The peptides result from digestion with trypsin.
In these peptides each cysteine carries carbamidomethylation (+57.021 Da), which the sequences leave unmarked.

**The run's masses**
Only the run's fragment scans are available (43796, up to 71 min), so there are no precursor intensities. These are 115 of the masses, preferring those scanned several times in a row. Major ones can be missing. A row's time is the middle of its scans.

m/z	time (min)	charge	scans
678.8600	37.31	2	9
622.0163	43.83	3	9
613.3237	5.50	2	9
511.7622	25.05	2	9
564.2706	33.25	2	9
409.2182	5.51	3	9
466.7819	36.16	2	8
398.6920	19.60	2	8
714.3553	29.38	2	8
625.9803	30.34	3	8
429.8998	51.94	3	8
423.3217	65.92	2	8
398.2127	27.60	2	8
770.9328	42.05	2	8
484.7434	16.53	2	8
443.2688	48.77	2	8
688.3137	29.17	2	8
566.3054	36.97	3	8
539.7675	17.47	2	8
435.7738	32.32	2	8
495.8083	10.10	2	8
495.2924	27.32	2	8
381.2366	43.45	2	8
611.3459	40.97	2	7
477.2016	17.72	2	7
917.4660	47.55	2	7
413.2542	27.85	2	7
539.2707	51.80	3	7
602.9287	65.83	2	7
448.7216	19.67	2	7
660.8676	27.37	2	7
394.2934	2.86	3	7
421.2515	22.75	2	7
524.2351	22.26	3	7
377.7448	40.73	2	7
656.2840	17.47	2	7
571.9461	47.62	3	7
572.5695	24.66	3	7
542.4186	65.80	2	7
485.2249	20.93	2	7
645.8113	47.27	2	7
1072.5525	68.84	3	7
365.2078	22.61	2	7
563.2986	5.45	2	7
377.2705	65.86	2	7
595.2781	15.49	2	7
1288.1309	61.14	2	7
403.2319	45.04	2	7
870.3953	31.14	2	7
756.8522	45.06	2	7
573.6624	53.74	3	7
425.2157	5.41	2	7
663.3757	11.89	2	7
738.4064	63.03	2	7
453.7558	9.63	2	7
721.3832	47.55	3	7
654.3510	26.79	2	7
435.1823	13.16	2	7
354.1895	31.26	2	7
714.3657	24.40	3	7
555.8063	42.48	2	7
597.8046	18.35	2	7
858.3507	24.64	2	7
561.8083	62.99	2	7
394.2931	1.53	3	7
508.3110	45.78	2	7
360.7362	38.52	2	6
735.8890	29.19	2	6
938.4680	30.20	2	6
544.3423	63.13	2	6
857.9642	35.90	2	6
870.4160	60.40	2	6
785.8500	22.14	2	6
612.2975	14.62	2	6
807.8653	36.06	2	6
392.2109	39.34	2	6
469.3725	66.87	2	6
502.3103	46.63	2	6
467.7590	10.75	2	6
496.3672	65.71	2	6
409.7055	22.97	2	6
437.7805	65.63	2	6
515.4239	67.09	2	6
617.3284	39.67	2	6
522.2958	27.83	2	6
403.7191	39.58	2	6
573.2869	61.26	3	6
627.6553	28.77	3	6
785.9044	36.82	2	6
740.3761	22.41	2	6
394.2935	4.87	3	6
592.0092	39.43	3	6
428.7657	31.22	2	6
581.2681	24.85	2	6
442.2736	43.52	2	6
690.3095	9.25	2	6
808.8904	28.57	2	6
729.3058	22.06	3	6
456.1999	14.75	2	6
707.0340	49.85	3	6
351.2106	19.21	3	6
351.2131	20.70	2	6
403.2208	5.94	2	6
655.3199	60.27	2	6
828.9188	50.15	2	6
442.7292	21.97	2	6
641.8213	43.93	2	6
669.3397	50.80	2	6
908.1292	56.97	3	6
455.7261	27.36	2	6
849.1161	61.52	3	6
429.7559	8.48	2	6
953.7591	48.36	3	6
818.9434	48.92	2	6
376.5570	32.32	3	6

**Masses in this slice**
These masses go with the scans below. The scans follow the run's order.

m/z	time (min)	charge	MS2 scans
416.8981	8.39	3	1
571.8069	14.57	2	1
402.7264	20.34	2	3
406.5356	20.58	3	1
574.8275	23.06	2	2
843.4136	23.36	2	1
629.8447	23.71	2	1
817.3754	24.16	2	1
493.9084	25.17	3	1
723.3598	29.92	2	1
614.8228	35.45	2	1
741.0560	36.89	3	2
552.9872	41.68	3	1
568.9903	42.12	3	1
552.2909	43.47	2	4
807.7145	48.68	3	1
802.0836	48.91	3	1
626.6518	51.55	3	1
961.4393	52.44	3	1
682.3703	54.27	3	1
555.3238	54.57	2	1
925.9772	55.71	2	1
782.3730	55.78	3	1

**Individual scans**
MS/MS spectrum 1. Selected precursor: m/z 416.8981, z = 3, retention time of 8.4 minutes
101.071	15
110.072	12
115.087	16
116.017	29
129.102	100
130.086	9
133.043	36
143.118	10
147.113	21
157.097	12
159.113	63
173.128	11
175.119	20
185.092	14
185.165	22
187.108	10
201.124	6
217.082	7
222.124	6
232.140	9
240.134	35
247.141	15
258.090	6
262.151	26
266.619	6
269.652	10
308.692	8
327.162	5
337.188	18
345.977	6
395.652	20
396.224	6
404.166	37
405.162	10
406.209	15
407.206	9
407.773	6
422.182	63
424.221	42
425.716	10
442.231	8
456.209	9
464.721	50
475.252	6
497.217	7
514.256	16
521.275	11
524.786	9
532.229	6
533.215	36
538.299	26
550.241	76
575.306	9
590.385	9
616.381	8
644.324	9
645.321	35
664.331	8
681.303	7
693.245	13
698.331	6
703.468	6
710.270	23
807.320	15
Hits:
- VTVVHTHKDGR [75%]
Identified fragments:
175.12  y1
232.14  y2
425.72  y7++
475.25  y8++
524.79  y9++
575.31  y10++
201.12  b2
173.13  a2
110.07  imm H

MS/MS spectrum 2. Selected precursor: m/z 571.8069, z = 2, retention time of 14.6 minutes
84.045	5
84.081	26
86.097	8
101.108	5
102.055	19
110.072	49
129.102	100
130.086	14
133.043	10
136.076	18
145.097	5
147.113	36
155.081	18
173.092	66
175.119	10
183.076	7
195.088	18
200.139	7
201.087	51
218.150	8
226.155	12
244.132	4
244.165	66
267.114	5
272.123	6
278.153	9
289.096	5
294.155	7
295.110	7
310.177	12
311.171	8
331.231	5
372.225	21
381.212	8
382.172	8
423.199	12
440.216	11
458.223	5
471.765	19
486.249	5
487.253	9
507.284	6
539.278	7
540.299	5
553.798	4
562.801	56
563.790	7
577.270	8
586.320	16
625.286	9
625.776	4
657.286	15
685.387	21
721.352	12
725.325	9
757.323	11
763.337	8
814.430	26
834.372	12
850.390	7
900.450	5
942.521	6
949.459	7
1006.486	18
Hits: no confident match

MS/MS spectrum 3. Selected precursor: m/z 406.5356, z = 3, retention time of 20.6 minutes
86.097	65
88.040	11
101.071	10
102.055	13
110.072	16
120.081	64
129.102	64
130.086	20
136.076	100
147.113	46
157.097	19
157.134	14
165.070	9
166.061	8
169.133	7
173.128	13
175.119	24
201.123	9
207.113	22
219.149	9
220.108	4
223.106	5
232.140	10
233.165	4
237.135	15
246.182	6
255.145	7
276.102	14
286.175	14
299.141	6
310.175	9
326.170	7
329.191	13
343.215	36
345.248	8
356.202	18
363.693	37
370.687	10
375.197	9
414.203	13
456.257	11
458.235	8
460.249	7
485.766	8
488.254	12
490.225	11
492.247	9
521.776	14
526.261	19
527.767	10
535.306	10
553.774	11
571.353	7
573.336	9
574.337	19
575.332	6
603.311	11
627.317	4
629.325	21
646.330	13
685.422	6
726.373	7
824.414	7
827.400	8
Hits:
- YAGVSHIDAER [99%]
Identified fragments:
175.12  y1
375.20  y3
490.23  y4
603.31  y5
370.69  y6++
827.40  y7
414.20  y7++
492.25  y9++
527.77  y10++
299.14  b6-H2O++
207.11  a2
86.10  imm L/I
88.04  imm D
102.06  imm E
110.07  imm H
136.08  imm Y

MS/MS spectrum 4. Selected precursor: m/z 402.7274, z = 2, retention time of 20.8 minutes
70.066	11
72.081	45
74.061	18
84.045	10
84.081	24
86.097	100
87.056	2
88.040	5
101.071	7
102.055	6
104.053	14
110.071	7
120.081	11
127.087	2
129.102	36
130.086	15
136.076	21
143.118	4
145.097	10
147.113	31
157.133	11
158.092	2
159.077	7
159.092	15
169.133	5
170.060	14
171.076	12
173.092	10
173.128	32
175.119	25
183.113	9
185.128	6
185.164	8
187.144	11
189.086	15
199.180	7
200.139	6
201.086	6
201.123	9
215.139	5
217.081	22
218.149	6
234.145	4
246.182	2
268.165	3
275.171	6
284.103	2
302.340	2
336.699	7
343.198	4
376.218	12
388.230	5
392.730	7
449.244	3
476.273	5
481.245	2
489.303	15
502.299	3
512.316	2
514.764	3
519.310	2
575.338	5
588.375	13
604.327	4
Hits:
- TDVLTGAK [99%]
Identified fragments:
147.11  y1
218.15  y2
275.17  y3
376.22  y4
489.30  y5
588.38  y6
217.08  b2
129.10  y1-H2O
130.09  y1-NH3
200.14  y2-H2O
201.12  y2-NH3
343.20  y7-H2O++
74.06  a1
189.09  a2
159.08  int. TG
187.14  int. LT-CO
215.14  int. LT
72.08  imm V
84.08  imm K-NH3
86.10  imm L/I
88.04  imm D

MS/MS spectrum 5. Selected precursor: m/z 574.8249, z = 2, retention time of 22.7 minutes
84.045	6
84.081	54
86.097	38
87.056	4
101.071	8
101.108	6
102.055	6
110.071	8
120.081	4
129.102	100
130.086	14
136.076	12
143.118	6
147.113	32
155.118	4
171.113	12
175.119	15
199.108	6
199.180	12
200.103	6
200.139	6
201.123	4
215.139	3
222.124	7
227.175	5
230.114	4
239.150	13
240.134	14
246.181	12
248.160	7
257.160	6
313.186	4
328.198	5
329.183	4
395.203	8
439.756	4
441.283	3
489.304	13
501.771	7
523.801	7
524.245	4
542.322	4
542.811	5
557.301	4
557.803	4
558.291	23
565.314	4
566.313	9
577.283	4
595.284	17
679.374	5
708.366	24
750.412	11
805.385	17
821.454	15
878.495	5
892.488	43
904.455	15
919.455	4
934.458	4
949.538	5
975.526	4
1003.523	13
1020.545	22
Hits:
- KQAIIAEYGR [99%]
Identified fragments:
175.12  y1
395.20  y3
524.25  y4
595.28  y5
708.37  y6
821.45  y7
892.49  y8
1020.55  y9
257.16  b2
328.20  b3
441.28  b4
1003.52  y9-NH3
501.77  y9-H2O++
239.15  b2-H2O
240.13  b2-NH3
101.11  a1
566.31  parent-NH3++
313.19  int. QAI
84.05  imm E-H2O
84.08  imm K-NH3
86.10  imm L/I
101.07  imm Q
102.06  imm E
136.08  imm Y

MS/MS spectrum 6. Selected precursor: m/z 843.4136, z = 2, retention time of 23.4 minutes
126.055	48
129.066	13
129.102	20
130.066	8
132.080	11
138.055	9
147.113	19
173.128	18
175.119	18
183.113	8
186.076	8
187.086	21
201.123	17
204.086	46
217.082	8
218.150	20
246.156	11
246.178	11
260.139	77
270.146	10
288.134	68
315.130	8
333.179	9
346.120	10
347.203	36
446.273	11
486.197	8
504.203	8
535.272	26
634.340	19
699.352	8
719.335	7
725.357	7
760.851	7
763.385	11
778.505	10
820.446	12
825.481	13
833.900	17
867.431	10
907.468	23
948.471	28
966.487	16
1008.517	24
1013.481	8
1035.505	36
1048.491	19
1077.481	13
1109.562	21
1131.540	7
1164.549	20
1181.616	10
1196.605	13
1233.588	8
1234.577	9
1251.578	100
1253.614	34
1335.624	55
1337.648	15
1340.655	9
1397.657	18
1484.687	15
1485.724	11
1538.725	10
Hits:
- ATDDTSKVNSGLYDAK isolated at M+1 [55%]
Identified fragments:
147.11  y1
218.15  y2
333.18  y3
867.43  y8
966.49  y9
1181.62  y11
699.35  y13++
504.20  b5
719.34  b7
1538.73  b15
129.10  y1-H2O
201.12  y2-NH3
948.47  y9-H2O
1335.62  b13-NH3
760.85  b15-H2O++
833.90  parent-H2O++

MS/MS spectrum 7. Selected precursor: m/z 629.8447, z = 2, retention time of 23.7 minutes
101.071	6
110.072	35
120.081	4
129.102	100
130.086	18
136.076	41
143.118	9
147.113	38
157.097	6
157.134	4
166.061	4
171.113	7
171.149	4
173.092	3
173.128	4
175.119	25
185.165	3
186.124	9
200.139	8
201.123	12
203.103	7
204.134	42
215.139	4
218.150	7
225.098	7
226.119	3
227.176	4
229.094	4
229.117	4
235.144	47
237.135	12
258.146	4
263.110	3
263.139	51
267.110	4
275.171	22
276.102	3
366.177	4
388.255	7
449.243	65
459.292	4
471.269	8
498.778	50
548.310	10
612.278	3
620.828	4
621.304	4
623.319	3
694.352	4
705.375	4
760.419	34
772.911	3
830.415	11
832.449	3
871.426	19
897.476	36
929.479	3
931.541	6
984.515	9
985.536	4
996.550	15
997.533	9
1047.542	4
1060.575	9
Hits:
- YVVHETAALAGK [99%]
Identified fragments:
147.11  y1
204.13  y2
275.17  y3
388.26  y4
459.29  y5
760.42  y8
897.48  y9
449.24  y9++
996.55  y10
498.78  y10++
548.31  y11++
263.14  b2
871.43  b8
984.52  b9
129.10  y1-H2O
130.09  y1-NH3
186.12  y2-H2O
258.15  y3-NH3
235.14  a2
173.09  int. TA
237.14  int. VH
267.11  int. HE
366.18  int. VHE
110.07  imm H
136.08  imm Y

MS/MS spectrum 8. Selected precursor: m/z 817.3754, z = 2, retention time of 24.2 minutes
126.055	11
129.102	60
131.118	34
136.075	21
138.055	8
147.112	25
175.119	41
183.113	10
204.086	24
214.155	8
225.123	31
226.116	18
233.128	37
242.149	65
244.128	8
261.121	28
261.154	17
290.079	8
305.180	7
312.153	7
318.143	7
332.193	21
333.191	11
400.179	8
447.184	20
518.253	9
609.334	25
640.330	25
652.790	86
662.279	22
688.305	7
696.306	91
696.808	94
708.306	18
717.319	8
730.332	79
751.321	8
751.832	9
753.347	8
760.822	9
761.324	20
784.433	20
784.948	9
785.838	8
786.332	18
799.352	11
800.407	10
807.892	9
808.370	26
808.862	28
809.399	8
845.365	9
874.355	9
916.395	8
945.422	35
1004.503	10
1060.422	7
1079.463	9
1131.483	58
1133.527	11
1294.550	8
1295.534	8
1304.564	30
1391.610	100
Hits:
- IQPYGESQPDADANK isolated at M+1 [99%]
Identified fragments:
147.11  y1
261.15  y2
332.19  y3
518.25  y5
730.33  y7
945.42  y9
1131.48  y11
1294.55  y12
1391.61  y13
696.31  y13++
242.15  b2
129.10  y1-H2O
244.13  y2-NH3
751.32  y14-H2O++
751.83  y14-NH3++
225.12  b2-NH3
214.16  a2
808.37  parent-NH3++
226.12  int. QP
233.13  int. PY-CO
261.12  int. PY
318.14  int. PYG
447.18  int. PYGE
662.28  int. PYGESQ
136.08  imm Y
696.81  y13++ M+1

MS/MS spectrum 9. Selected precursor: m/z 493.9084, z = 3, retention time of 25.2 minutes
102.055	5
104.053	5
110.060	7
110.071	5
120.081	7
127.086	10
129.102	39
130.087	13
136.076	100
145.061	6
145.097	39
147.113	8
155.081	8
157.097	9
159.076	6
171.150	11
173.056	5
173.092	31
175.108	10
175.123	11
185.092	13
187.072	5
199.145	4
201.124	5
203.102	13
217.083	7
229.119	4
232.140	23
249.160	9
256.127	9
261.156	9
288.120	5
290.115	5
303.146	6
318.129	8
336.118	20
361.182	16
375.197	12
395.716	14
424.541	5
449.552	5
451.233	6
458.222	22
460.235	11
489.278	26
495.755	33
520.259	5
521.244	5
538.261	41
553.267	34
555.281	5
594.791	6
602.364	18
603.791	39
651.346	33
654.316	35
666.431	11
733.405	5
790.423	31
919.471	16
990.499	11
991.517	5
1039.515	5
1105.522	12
Hits:
- ATTTDAEGMIKEGR [99%]
Identified fragments:
232.14  y2
361.18  y3
489.28  y4
602.36  y5
733.41  y6
790.42  y7
395.72  y7++
919.47  y8
460.24  y8++
990.50  y9
495.76  y9++
1105.52  y10
553.27  y10++
603.79  y11++
654.32  y12++
173.09  b2
451.23  y8-H2O++
594.79  y11-H2O++
155.08  b2-H2O
256.13  b3-H2O
145.10  a2
159.08  int. DA-CO
175.11  int. TT-CO
185.09  int. TT-H2O
187.07  int. DA
203.10  int. TT
217.08  int. TD
288.12  int. TDA
318.13  int. TTD
102.06  imm E
104.05  imm M

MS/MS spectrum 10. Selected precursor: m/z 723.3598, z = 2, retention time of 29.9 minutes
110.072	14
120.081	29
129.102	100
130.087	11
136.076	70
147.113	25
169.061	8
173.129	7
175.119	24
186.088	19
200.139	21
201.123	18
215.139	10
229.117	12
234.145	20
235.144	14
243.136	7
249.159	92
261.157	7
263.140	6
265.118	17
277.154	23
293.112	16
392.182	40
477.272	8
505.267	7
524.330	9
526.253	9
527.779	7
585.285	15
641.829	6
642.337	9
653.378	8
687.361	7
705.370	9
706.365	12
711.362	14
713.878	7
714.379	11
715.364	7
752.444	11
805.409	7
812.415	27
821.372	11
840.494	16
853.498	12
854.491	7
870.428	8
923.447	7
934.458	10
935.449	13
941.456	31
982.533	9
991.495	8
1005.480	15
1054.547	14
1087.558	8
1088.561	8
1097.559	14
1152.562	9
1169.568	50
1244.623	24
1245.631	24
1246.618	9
Hits:
- YIDIETGKYESK [99%]
Identified fragments:
147.11  y1
234.15  y2
526.25  y4
711.36  y6
812.42  y7
941.46  y8
1054.55  y9
527.78  y9++
1169.57  y10
585.29  y10++
641.83  y11++
277.15  b2
392.18  b3
505.27  b4
129.10  y1-H2O
130.09  y1-NH3
923.45  y8-H2O
249.16  a2
477.27  a4
201.12  int. ID-CO
215.14  int. IE-CO
229.12  int. ID
243.14  int. IE
265.12  int. YE-CO
293.11  int. YE
136.08  imm Y
642.34  y11++ M+1

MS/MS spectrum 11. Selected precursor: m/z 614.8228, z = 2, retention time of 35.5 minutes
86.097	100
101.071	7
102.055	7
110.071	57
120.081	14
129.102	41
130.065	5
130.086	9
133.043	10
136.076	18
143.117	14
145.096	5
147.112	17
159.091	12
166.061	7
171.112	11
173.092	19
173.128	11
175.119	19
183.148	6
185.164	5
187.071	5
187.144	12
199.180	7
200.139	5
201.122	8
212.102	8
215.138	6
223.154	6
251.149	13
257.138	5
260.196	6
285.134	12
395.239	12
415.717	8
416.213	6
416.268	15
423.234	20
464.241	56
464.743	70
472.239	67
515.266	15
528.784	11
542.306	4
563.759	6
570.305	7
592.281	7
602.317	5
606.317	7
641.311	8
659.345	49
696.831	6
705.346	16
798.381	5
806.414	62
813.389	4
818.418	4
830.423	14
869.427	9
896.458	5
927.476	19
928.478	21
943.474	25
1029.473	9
Hits:
- TAIHFGADALGR [99%]
Identified fragments:
175.12  y1
659.35  y7
806.41  y8
943.47  y9
472.24  y9++
528.78  y10++
173.09  b2
423.23  b4
570.31  b5
813.39  b8
145.10  a2
395.24  a4
542.31  a5
606.32  parent-NH3++
143.12  int. LG-CO
171.11  int. LG
187.07  int. AD
223.15  int. IH-CO
251.15  int. IH
257.14  int. HF-CO
285.13  int. HF
86.10  imm L/I
110.07  imm H
120.08  imm F

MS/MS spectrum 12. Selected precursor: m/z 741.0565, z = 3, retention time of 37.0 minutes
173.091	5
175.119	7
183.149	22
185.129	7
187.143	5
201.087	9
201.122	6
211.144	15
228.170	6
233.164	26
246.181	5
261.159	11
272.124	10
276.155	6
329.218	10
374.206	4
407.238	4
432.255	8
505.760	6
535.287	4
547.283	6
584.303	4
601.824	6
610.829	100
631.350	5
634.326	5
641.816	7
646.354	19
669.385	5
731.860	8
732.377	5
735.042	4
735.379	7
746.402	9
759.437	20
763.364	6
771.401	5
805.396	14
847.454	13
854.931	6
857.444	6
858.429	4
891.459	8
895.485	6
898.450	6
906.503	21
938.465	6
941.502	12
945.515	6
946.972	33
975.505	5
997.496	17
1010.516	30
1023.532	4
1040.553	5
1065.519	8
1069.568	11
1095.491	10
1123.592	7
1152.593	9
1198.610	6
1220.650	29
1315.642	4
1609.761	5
Hits:
- KVTPSVGPEQEYFIVDREK [99%]
Identified fragments:
276.16  y2
432.26  y3
547.28  y4
646.35  y5
759.44  y6
906.50  y7
1069.57  y8
535.29  y8++
1198.61  y9
805.40  y13++
854.93  y14++
898.45  y15++
946.97  y16++
997.50  y17++
228.17  b2
329.22  b3
669.39  b7
895.49  b9
1152.59  b11
1315.64  b12
731.86  b13++
938.47  y16-NH3++
211.14  b2-NH3
735.04  parent-H2O+++
735.38  parent-NH3+++

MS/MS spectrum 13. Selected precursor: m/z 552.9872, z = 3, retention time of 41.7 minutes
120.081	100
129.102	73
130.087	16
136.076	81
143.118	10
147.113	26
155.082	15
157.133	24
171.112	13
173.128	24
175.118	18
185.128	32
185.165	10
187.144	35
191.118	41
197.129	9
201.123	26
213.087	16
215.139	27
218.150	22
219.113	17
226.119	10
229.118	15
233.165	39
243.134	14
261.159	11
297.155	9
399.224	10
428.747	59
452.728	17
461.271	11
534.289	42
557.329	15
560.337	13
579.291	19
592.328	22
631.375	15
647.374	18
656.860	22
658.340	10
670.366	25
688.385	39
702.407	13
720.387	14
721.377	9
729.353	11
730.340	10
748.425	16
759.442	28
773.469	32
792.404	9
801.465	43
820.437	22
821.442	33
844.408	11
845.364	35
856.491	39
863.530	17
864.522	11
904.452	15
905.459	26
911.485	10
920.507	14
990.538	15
Hits:
- RIMLSSLPGAAVSQVK [99%]
Identified fragments:
147.11  y1
461.27  y4
560.34  y5
631.38  y6
702.41  y7
759.44  y8
856.49  y9
428.75  y9++
201.12  b3++
688.39  b6
801.47  b7
129.10  y1-H2O
130.09  y1-NH3
670.37  b6-H2O
773.47  a7
226.12  int. PGA
297.16  int. PGAA

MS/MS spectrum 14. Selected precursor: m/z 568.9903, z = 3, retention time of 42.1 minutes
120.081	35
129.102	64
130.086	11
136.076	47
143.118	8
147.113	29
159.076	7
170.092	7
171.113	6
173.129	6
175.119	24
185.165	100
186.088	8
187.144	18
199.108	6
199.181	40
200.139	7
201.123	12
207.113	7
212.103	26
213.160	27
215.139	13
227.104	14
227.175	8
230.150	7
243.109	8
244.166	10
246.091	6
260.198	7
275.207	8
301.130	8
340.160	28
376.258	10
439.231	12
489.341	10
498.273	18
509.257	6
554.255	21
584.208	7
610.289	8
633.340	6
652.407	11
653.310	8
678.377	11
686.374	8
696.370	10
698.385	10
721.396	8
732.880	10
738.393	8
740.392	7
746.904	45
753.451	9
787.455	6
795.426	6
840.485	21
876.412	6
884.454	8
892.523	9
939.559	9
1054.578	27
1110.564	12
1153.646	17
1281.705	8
Hits:
- VIPNQVDVSTYLTKK [99%]
Identified fragments:
147.11  y1
275.21  y2
376.26  y3
489.34  y4
652.41  y5
753.45  y6
840.49  y7
939.56  y8
1054.58  y9
1153.65  y10
1281.71  y11
698.39  y12++
746.90  y13++
498.27  y13+++
213.16  b2
129.10  y1-H2O
130.09  y1-NH3
738.39  y13-NH3++
185.17  a2
187.14  int. LT-CO
212.10  int. PN
215.14  int. LT
230.15  int. TK
243.11  int. NQ
340.16  int. PNQ
439.23  int. PNQV
554.26  int. PNQVD
136.08  imm Y

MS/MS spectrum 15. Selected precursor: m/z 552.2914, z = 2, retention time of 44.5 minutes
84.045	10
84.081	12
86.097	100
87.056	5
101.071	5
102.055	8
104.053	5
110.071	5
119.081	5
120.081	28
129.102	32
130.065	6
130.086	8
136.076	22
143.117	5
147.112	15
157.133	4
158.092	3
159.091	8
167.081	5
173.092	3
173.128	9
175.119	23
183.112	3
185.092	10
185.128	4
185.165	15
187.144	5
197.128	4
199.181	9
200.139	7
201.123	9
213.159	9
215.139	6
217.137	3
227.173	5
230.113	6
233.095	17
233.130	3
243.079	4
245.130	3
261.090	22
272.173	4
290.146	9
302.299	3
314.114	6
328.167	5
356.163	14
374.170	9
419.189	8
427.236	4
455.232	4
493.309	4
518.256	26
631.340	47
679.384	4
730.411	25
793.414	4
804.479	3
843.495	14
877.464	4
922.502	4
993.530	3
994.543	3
Hits:
- EMLVIVEDR [99%]
Identified fragments:
175.12  y1
290.15  y2
419.19  y3
518.26  y4
631.34  y5
730.41  y6
843.50  y7
261.09  b2
158.09  y1-NH3
243.08  b2-H2O
356.16  b3-H2O
455.23  b4-H2O
102.06  a1
233.10  a2
185.17  int. LV-CO
213.16  int. LV
217.14  int. ML-CO
245.13  int. ML
84.05  imm E-H2O
86.10  imm L/I
104.05  imm M

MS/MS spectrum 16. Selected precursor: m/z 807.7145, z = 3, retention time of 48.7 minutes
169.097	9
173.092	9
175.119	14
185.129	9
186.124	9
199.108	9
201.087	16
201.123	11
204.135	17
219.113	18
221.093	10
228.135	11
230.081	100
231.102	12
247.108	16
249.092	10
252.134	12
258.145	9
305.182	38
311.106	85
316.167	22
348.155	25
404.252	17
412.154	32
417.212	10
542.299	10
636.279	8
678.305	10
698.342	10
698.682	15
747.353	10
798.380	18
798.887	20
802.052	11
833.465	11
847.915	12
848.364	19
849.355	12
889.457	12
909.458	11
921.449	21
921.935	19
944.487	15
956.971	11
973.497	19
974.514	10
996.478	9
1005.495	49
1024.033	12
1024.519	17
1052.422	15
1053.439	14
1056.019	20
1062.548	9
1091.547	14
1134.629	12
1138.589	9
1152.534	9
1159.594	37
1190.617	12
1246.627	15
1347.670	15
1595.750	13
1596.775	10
Hits:
- YM(ox)TPAFVTM(ox)TSPCHFTLVTGK [99%]
Identified fragments:
204.14  y2
305.18  y3
404.25  y4
1062.55  y9
1159.59  y10
1246.63  y11
1347.67  y12
1595.75  y14
798.38  y14++
847.92  y15++
921.45  y16++
956.97  y17++
1005.50  y18++
1056.02  y19++
311.11  b2
412.15  b3
186.12  y2-H2O
889.46  y16-CH4SO++
973.50  y18-CH4SO++
247.11  b2-CH4SO
348.16  b3-CH4SO
258.15  int. VTG
316.17  int. PAF
417.21  int. TPAF
798.89  y14++ M+1

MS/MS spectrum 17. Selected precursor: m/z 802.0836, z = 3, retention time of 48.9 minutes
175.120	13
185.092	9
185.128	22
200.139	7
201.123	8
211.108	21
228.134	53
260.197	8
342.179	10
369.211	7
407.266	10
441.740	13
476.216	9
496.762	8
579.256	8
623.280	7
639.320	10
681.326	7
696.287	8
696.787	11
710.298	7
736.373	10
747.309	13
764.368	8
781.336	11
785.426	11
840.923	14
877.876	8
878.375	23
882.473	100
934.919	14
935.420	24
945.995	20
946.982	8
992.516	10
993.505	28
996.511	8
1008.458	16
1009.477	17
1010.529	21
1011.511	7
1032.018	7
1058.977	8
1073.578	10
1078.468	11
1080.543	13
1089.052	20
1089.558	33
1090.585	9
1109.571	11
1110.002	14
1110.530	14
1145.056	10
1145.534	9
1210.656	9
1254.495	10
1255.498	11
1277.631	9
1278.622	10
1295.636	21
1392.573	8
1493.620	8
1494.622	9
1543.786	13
Hits:
- VQNATPLHGFETVQPSYQFIK [99%]
Identified fragments:
260.20  y2
407.27  y3
785.43  y6
882.47  y7
441.74  y7++
1010.53  y8
1210.66  y10
1543.79  y13
840.92  y14++
946.00  y16++
996.51  y17++
1032.02  y18++
1089.05  y19++
228.13  b2
342.18  b3
1295.64  b12
992.52  y8-H2O
993.51  y8-NH3
496.76  y8-H2O++
1080.54  y19-NH3++
211.11  b2-NH3
1277.63  b12-H2O
1278.62  b12-NH3
639.32  b12-H2O++
200.14  a2
185.09  int. PS
201.12  int. TV
476.22  int. QPSY
623.28  int. PSYQF
1089.56  y19++ M+1

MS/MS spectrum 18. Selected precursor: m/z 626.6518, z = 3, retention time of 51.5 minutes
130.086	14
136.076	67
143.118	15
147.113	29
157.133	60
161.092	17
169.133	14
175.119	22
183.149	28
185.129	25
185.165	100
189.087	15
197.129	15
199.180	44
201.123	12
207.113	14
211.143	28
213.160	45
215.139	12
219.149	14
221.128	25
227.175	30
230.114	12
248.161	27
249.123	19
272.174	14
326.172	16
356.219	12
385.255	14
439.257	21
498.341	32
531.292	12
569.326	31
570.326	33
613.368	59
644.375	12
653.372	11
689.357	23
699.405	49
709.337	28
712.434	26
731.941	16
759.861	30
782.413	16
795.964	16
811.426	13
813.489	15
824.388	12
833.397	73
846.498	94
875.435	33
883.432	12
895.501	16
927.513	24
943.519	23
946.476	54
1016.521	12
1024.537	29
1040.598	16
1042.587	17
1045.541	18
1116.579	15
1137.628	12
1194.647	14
Hits:
- IVFSAEDAVEWAARGEK [90%]
Identified fragments:
147.11  y1
946.48  y8
1045.54  y9
1116.58  y10
759.86  y14++
213.16  b2
833.40  b8
130.09  y1-NH3
824.39  y15-H2O++
185.17  a2

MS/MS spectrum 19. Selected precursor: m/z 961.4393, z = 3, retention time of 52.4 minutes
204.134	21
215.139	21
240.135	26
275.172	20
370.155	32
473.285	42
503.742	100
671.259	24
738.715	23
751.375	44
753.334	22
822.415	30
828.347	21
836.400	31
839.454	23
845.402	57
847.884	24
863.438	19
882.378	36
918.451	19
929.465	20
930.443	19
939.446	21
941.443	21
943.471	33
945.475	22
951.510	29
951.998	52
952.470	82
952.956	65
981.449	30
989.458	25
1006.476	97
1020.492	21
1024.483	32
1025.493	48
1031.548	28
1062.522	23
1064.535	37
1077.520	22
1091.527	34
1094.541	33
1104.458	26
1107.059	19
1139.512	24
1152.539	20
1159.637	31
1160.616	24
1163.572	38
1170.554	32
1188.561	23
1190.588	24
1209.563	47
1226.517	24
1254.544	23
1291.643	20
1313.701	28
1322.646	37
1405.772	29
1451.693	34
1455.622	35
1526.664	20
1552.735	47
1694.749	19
Hits:
- YTYGPGATTIYPAAGGSDDW(ox)AYDQGIR [40%]
Identified fragments:
473.29  y4
751.38  y6
822.42  y7
1024.48  y8
1139.51  y9
1254.54  y10
1455.62  y13
1526.66  y14
1694.75  y16
847.88  y16++
1025.49  b10
1188.56  b11
1006.48  y8-H2O
503.74  y8-H2O++
1170.55  b11-H2O
240.14  int. PAA

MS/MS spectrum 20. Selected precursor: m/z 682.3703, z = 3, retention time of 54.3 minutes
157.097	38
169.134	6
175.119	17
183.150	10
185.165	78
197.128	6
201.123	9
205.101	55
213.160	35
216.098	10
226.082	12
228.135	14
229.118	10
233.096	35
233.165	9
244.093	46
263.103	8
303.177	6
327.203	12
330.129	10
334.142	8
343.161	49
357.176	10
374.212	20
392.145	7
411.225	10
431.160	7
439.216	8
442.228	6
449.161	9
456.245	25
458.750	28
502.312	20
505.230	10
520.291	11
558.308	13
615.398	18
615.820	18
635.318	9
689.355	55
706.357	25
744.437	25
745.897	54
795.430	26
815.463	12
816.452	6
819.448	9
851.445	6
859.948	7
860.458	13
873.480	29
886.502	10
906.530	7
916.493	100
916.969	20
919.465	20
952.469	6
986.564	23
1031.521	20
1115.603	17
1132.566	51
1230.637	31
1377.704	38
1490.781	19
Hits:
- VLNEVIFDELEEIKAQR [99%]
Identified fragments:
175.12  y1
303.18  y2
374.21  y3
502.31  y4
615.40  y5
744.44  y6
873.48  y7
986.56  y8
1115.60  y9
558.31  y9++
1230.64  y10
615.82  y10++
1377.70  y11
689.36  y11++
1490.78  y12
745.90  y12++
795.43  y13++
859.95  y14++
916.97  y15++
213.16  b2
327.20  b3
456.25  b4
815.46  b7
851.45  y14-NH3++
439.22  b4-NH3
185.17  a2
201.12  int. EV-CO
216.10  int. NE-CO
226.08  int. NE-H2O
228.14  int. LN
229.12  int. EV
244.09  int. NE
263.10  int. FD
343.16  int. NEV
357.18  int. LNE
392.15  int. FDE
505.23  int. IFDE
860.46  y14++ M+1

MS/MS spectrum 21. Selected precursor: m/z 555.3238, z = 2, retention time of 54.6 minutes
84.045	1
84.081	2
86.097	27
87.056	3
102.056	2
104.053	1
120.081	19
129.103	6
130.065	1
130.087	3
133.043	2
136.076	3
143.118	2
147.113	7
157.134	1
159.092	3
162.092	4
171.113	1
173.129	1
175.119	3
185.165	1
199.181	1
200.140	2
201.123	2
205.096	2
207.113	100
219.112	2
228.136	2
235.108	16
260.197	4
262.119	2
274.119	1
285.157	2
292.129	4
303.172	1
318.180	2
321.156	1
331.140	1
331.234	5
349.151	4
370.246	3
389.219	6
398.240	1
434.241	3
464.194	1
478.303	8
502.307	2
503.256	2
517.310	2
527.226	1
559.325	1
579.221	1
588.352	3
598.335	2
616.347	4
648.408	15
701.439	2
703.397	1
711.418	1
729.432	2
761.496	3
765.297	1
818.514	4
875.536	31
Hits:
- SFGGIGIFAIK [99%]
Identified fragments:
147.11  y1
260.20  y2
331.23  y3
478.30  y4
648.41  y6
761.50  y7
818.51  y8
875.54  y9
235.11  b2
292.13  b3
349.15  b4
129.10  y1-H2O
130.09  y1-NH3
274.12  b3-H2O
331.14  b4-H2O
207.11  a2
321.16  a4
143.12  int. GI-CO
171.11  int. GI
205.10  int. FG
219.11  int. FA
228.14  int. GGI
262.12  int. FGG
285.16  int. GGIG
318.18  int. GIF
389.22  int. GIFA
84.08  imm K-NH3
86.10  imm L/I
120.08  imm F

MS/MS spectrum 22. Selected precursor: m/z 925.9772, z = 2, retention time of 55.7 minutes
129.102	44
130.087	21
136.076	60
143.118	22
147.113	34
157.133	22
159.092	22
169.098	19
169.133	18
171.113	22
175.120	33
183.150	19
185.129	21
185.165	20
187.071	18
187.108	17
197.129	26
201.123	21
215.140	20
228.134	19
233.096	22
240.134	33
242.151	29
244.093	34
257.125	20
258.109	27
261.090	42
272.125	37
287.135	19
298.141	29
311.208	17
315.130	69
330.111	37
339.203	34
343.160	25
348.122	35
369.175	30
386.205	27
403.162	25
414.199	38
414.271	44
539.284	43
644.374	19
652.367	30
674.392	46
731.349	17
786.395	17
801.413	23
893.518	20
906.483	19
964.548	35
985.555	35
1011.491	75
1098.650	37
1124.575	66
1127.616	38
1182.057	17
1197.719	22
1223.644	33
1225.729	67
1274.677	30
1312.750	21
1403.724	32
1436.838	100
Hits:
- GFM(ox)DASPVLLEPIVSMK isolated at M+1 [70%]
Identified fragments:
147.11  y1
674.39  y6
1225.73  y11
1312.75  y12
129.10  y1-H2O
130.09  y1-NH3
786.40  y7-NH3
403.16  b4-CH4SO

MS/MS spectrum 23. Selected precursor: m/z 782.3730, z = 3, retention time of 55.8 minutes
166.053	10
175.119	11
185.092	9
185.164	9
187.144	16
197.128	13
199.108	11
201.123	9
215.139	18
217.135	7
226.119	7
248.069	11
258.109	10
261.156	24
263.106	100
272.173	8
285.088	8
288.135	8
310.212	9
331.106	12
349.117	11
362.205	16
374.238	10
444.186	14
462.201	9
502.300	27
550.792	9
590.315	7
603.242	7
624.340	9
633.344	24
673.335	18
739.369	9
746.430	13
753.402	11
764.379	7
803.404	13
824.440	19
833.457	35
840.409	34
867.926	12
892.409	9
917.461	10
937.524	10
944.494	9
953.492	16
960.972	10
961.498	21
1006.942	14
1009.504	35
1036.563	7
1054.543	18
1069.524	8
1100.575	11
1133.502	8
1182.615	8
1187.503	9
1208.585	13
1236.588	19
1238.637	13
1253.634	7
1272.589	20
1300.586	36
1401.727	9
Hits:
- SCTIVGDDPFAQTITDYVSAGK [99%]
Identified fragments:
362.21  y4
624.34  y6
840.41  y8
953.49  y9
1054.54  y10
1253.63  y12
248.07  b2
349.12  b3
462.20  b4
331.11  b3-H2O
444.19  b4-H2O

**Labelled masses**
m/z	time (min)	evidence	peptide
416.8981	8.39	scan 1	VTVVHTHKDGR (uncertain)
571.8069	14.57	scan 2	unlabelled
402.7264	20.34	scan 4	TDVLTGAK
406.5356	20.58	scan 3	YAGVSHIDAER
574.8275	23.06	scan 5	KQAIIAEYGR
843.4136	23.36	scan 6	ATDDTSKVNSGLYDAK isolated at M+1 (uncertain)
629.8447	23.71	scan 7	YVVHETAALAGK
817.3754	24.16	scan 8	IQPYGESQPDADANK isolated at M+1
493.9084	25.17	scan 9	ATTTDAEGMIKEGR
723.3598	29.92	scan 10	YIDIETGKYESK
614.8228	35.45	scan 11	TAIHFGADALGR
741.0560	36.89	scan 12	KVTPSVGPEQEYFIVDREK
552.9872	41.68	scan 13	RIMLSSLPGAAVSQVK
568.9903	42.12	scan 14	VIPNQVDVSTYLTKK
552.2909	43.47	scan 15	EMLVIVEDR
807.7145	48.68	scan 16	YM(ox)TPAFVTM(ox)TSPCHFTLVTGK
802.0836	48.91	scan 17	VQNATPLHGFETVQPSYQFIK
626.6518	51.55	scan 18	IVFSAEDAVEWAARGEK
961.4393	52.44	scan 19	YTYGPGATTIYPAAGGSDDW(ox)AYDQGIR (only a guess)
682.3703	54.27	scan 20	VLNEVIFDELEEIKAQR
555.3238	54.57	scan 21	SFGGIGIFAIK
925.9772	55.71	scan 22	GFM(ox)DASPVLLEPIVSMK isolated at M+1 (uncertain)
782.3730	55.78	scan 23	SCTIVGDDPFAQTITDYVSAGK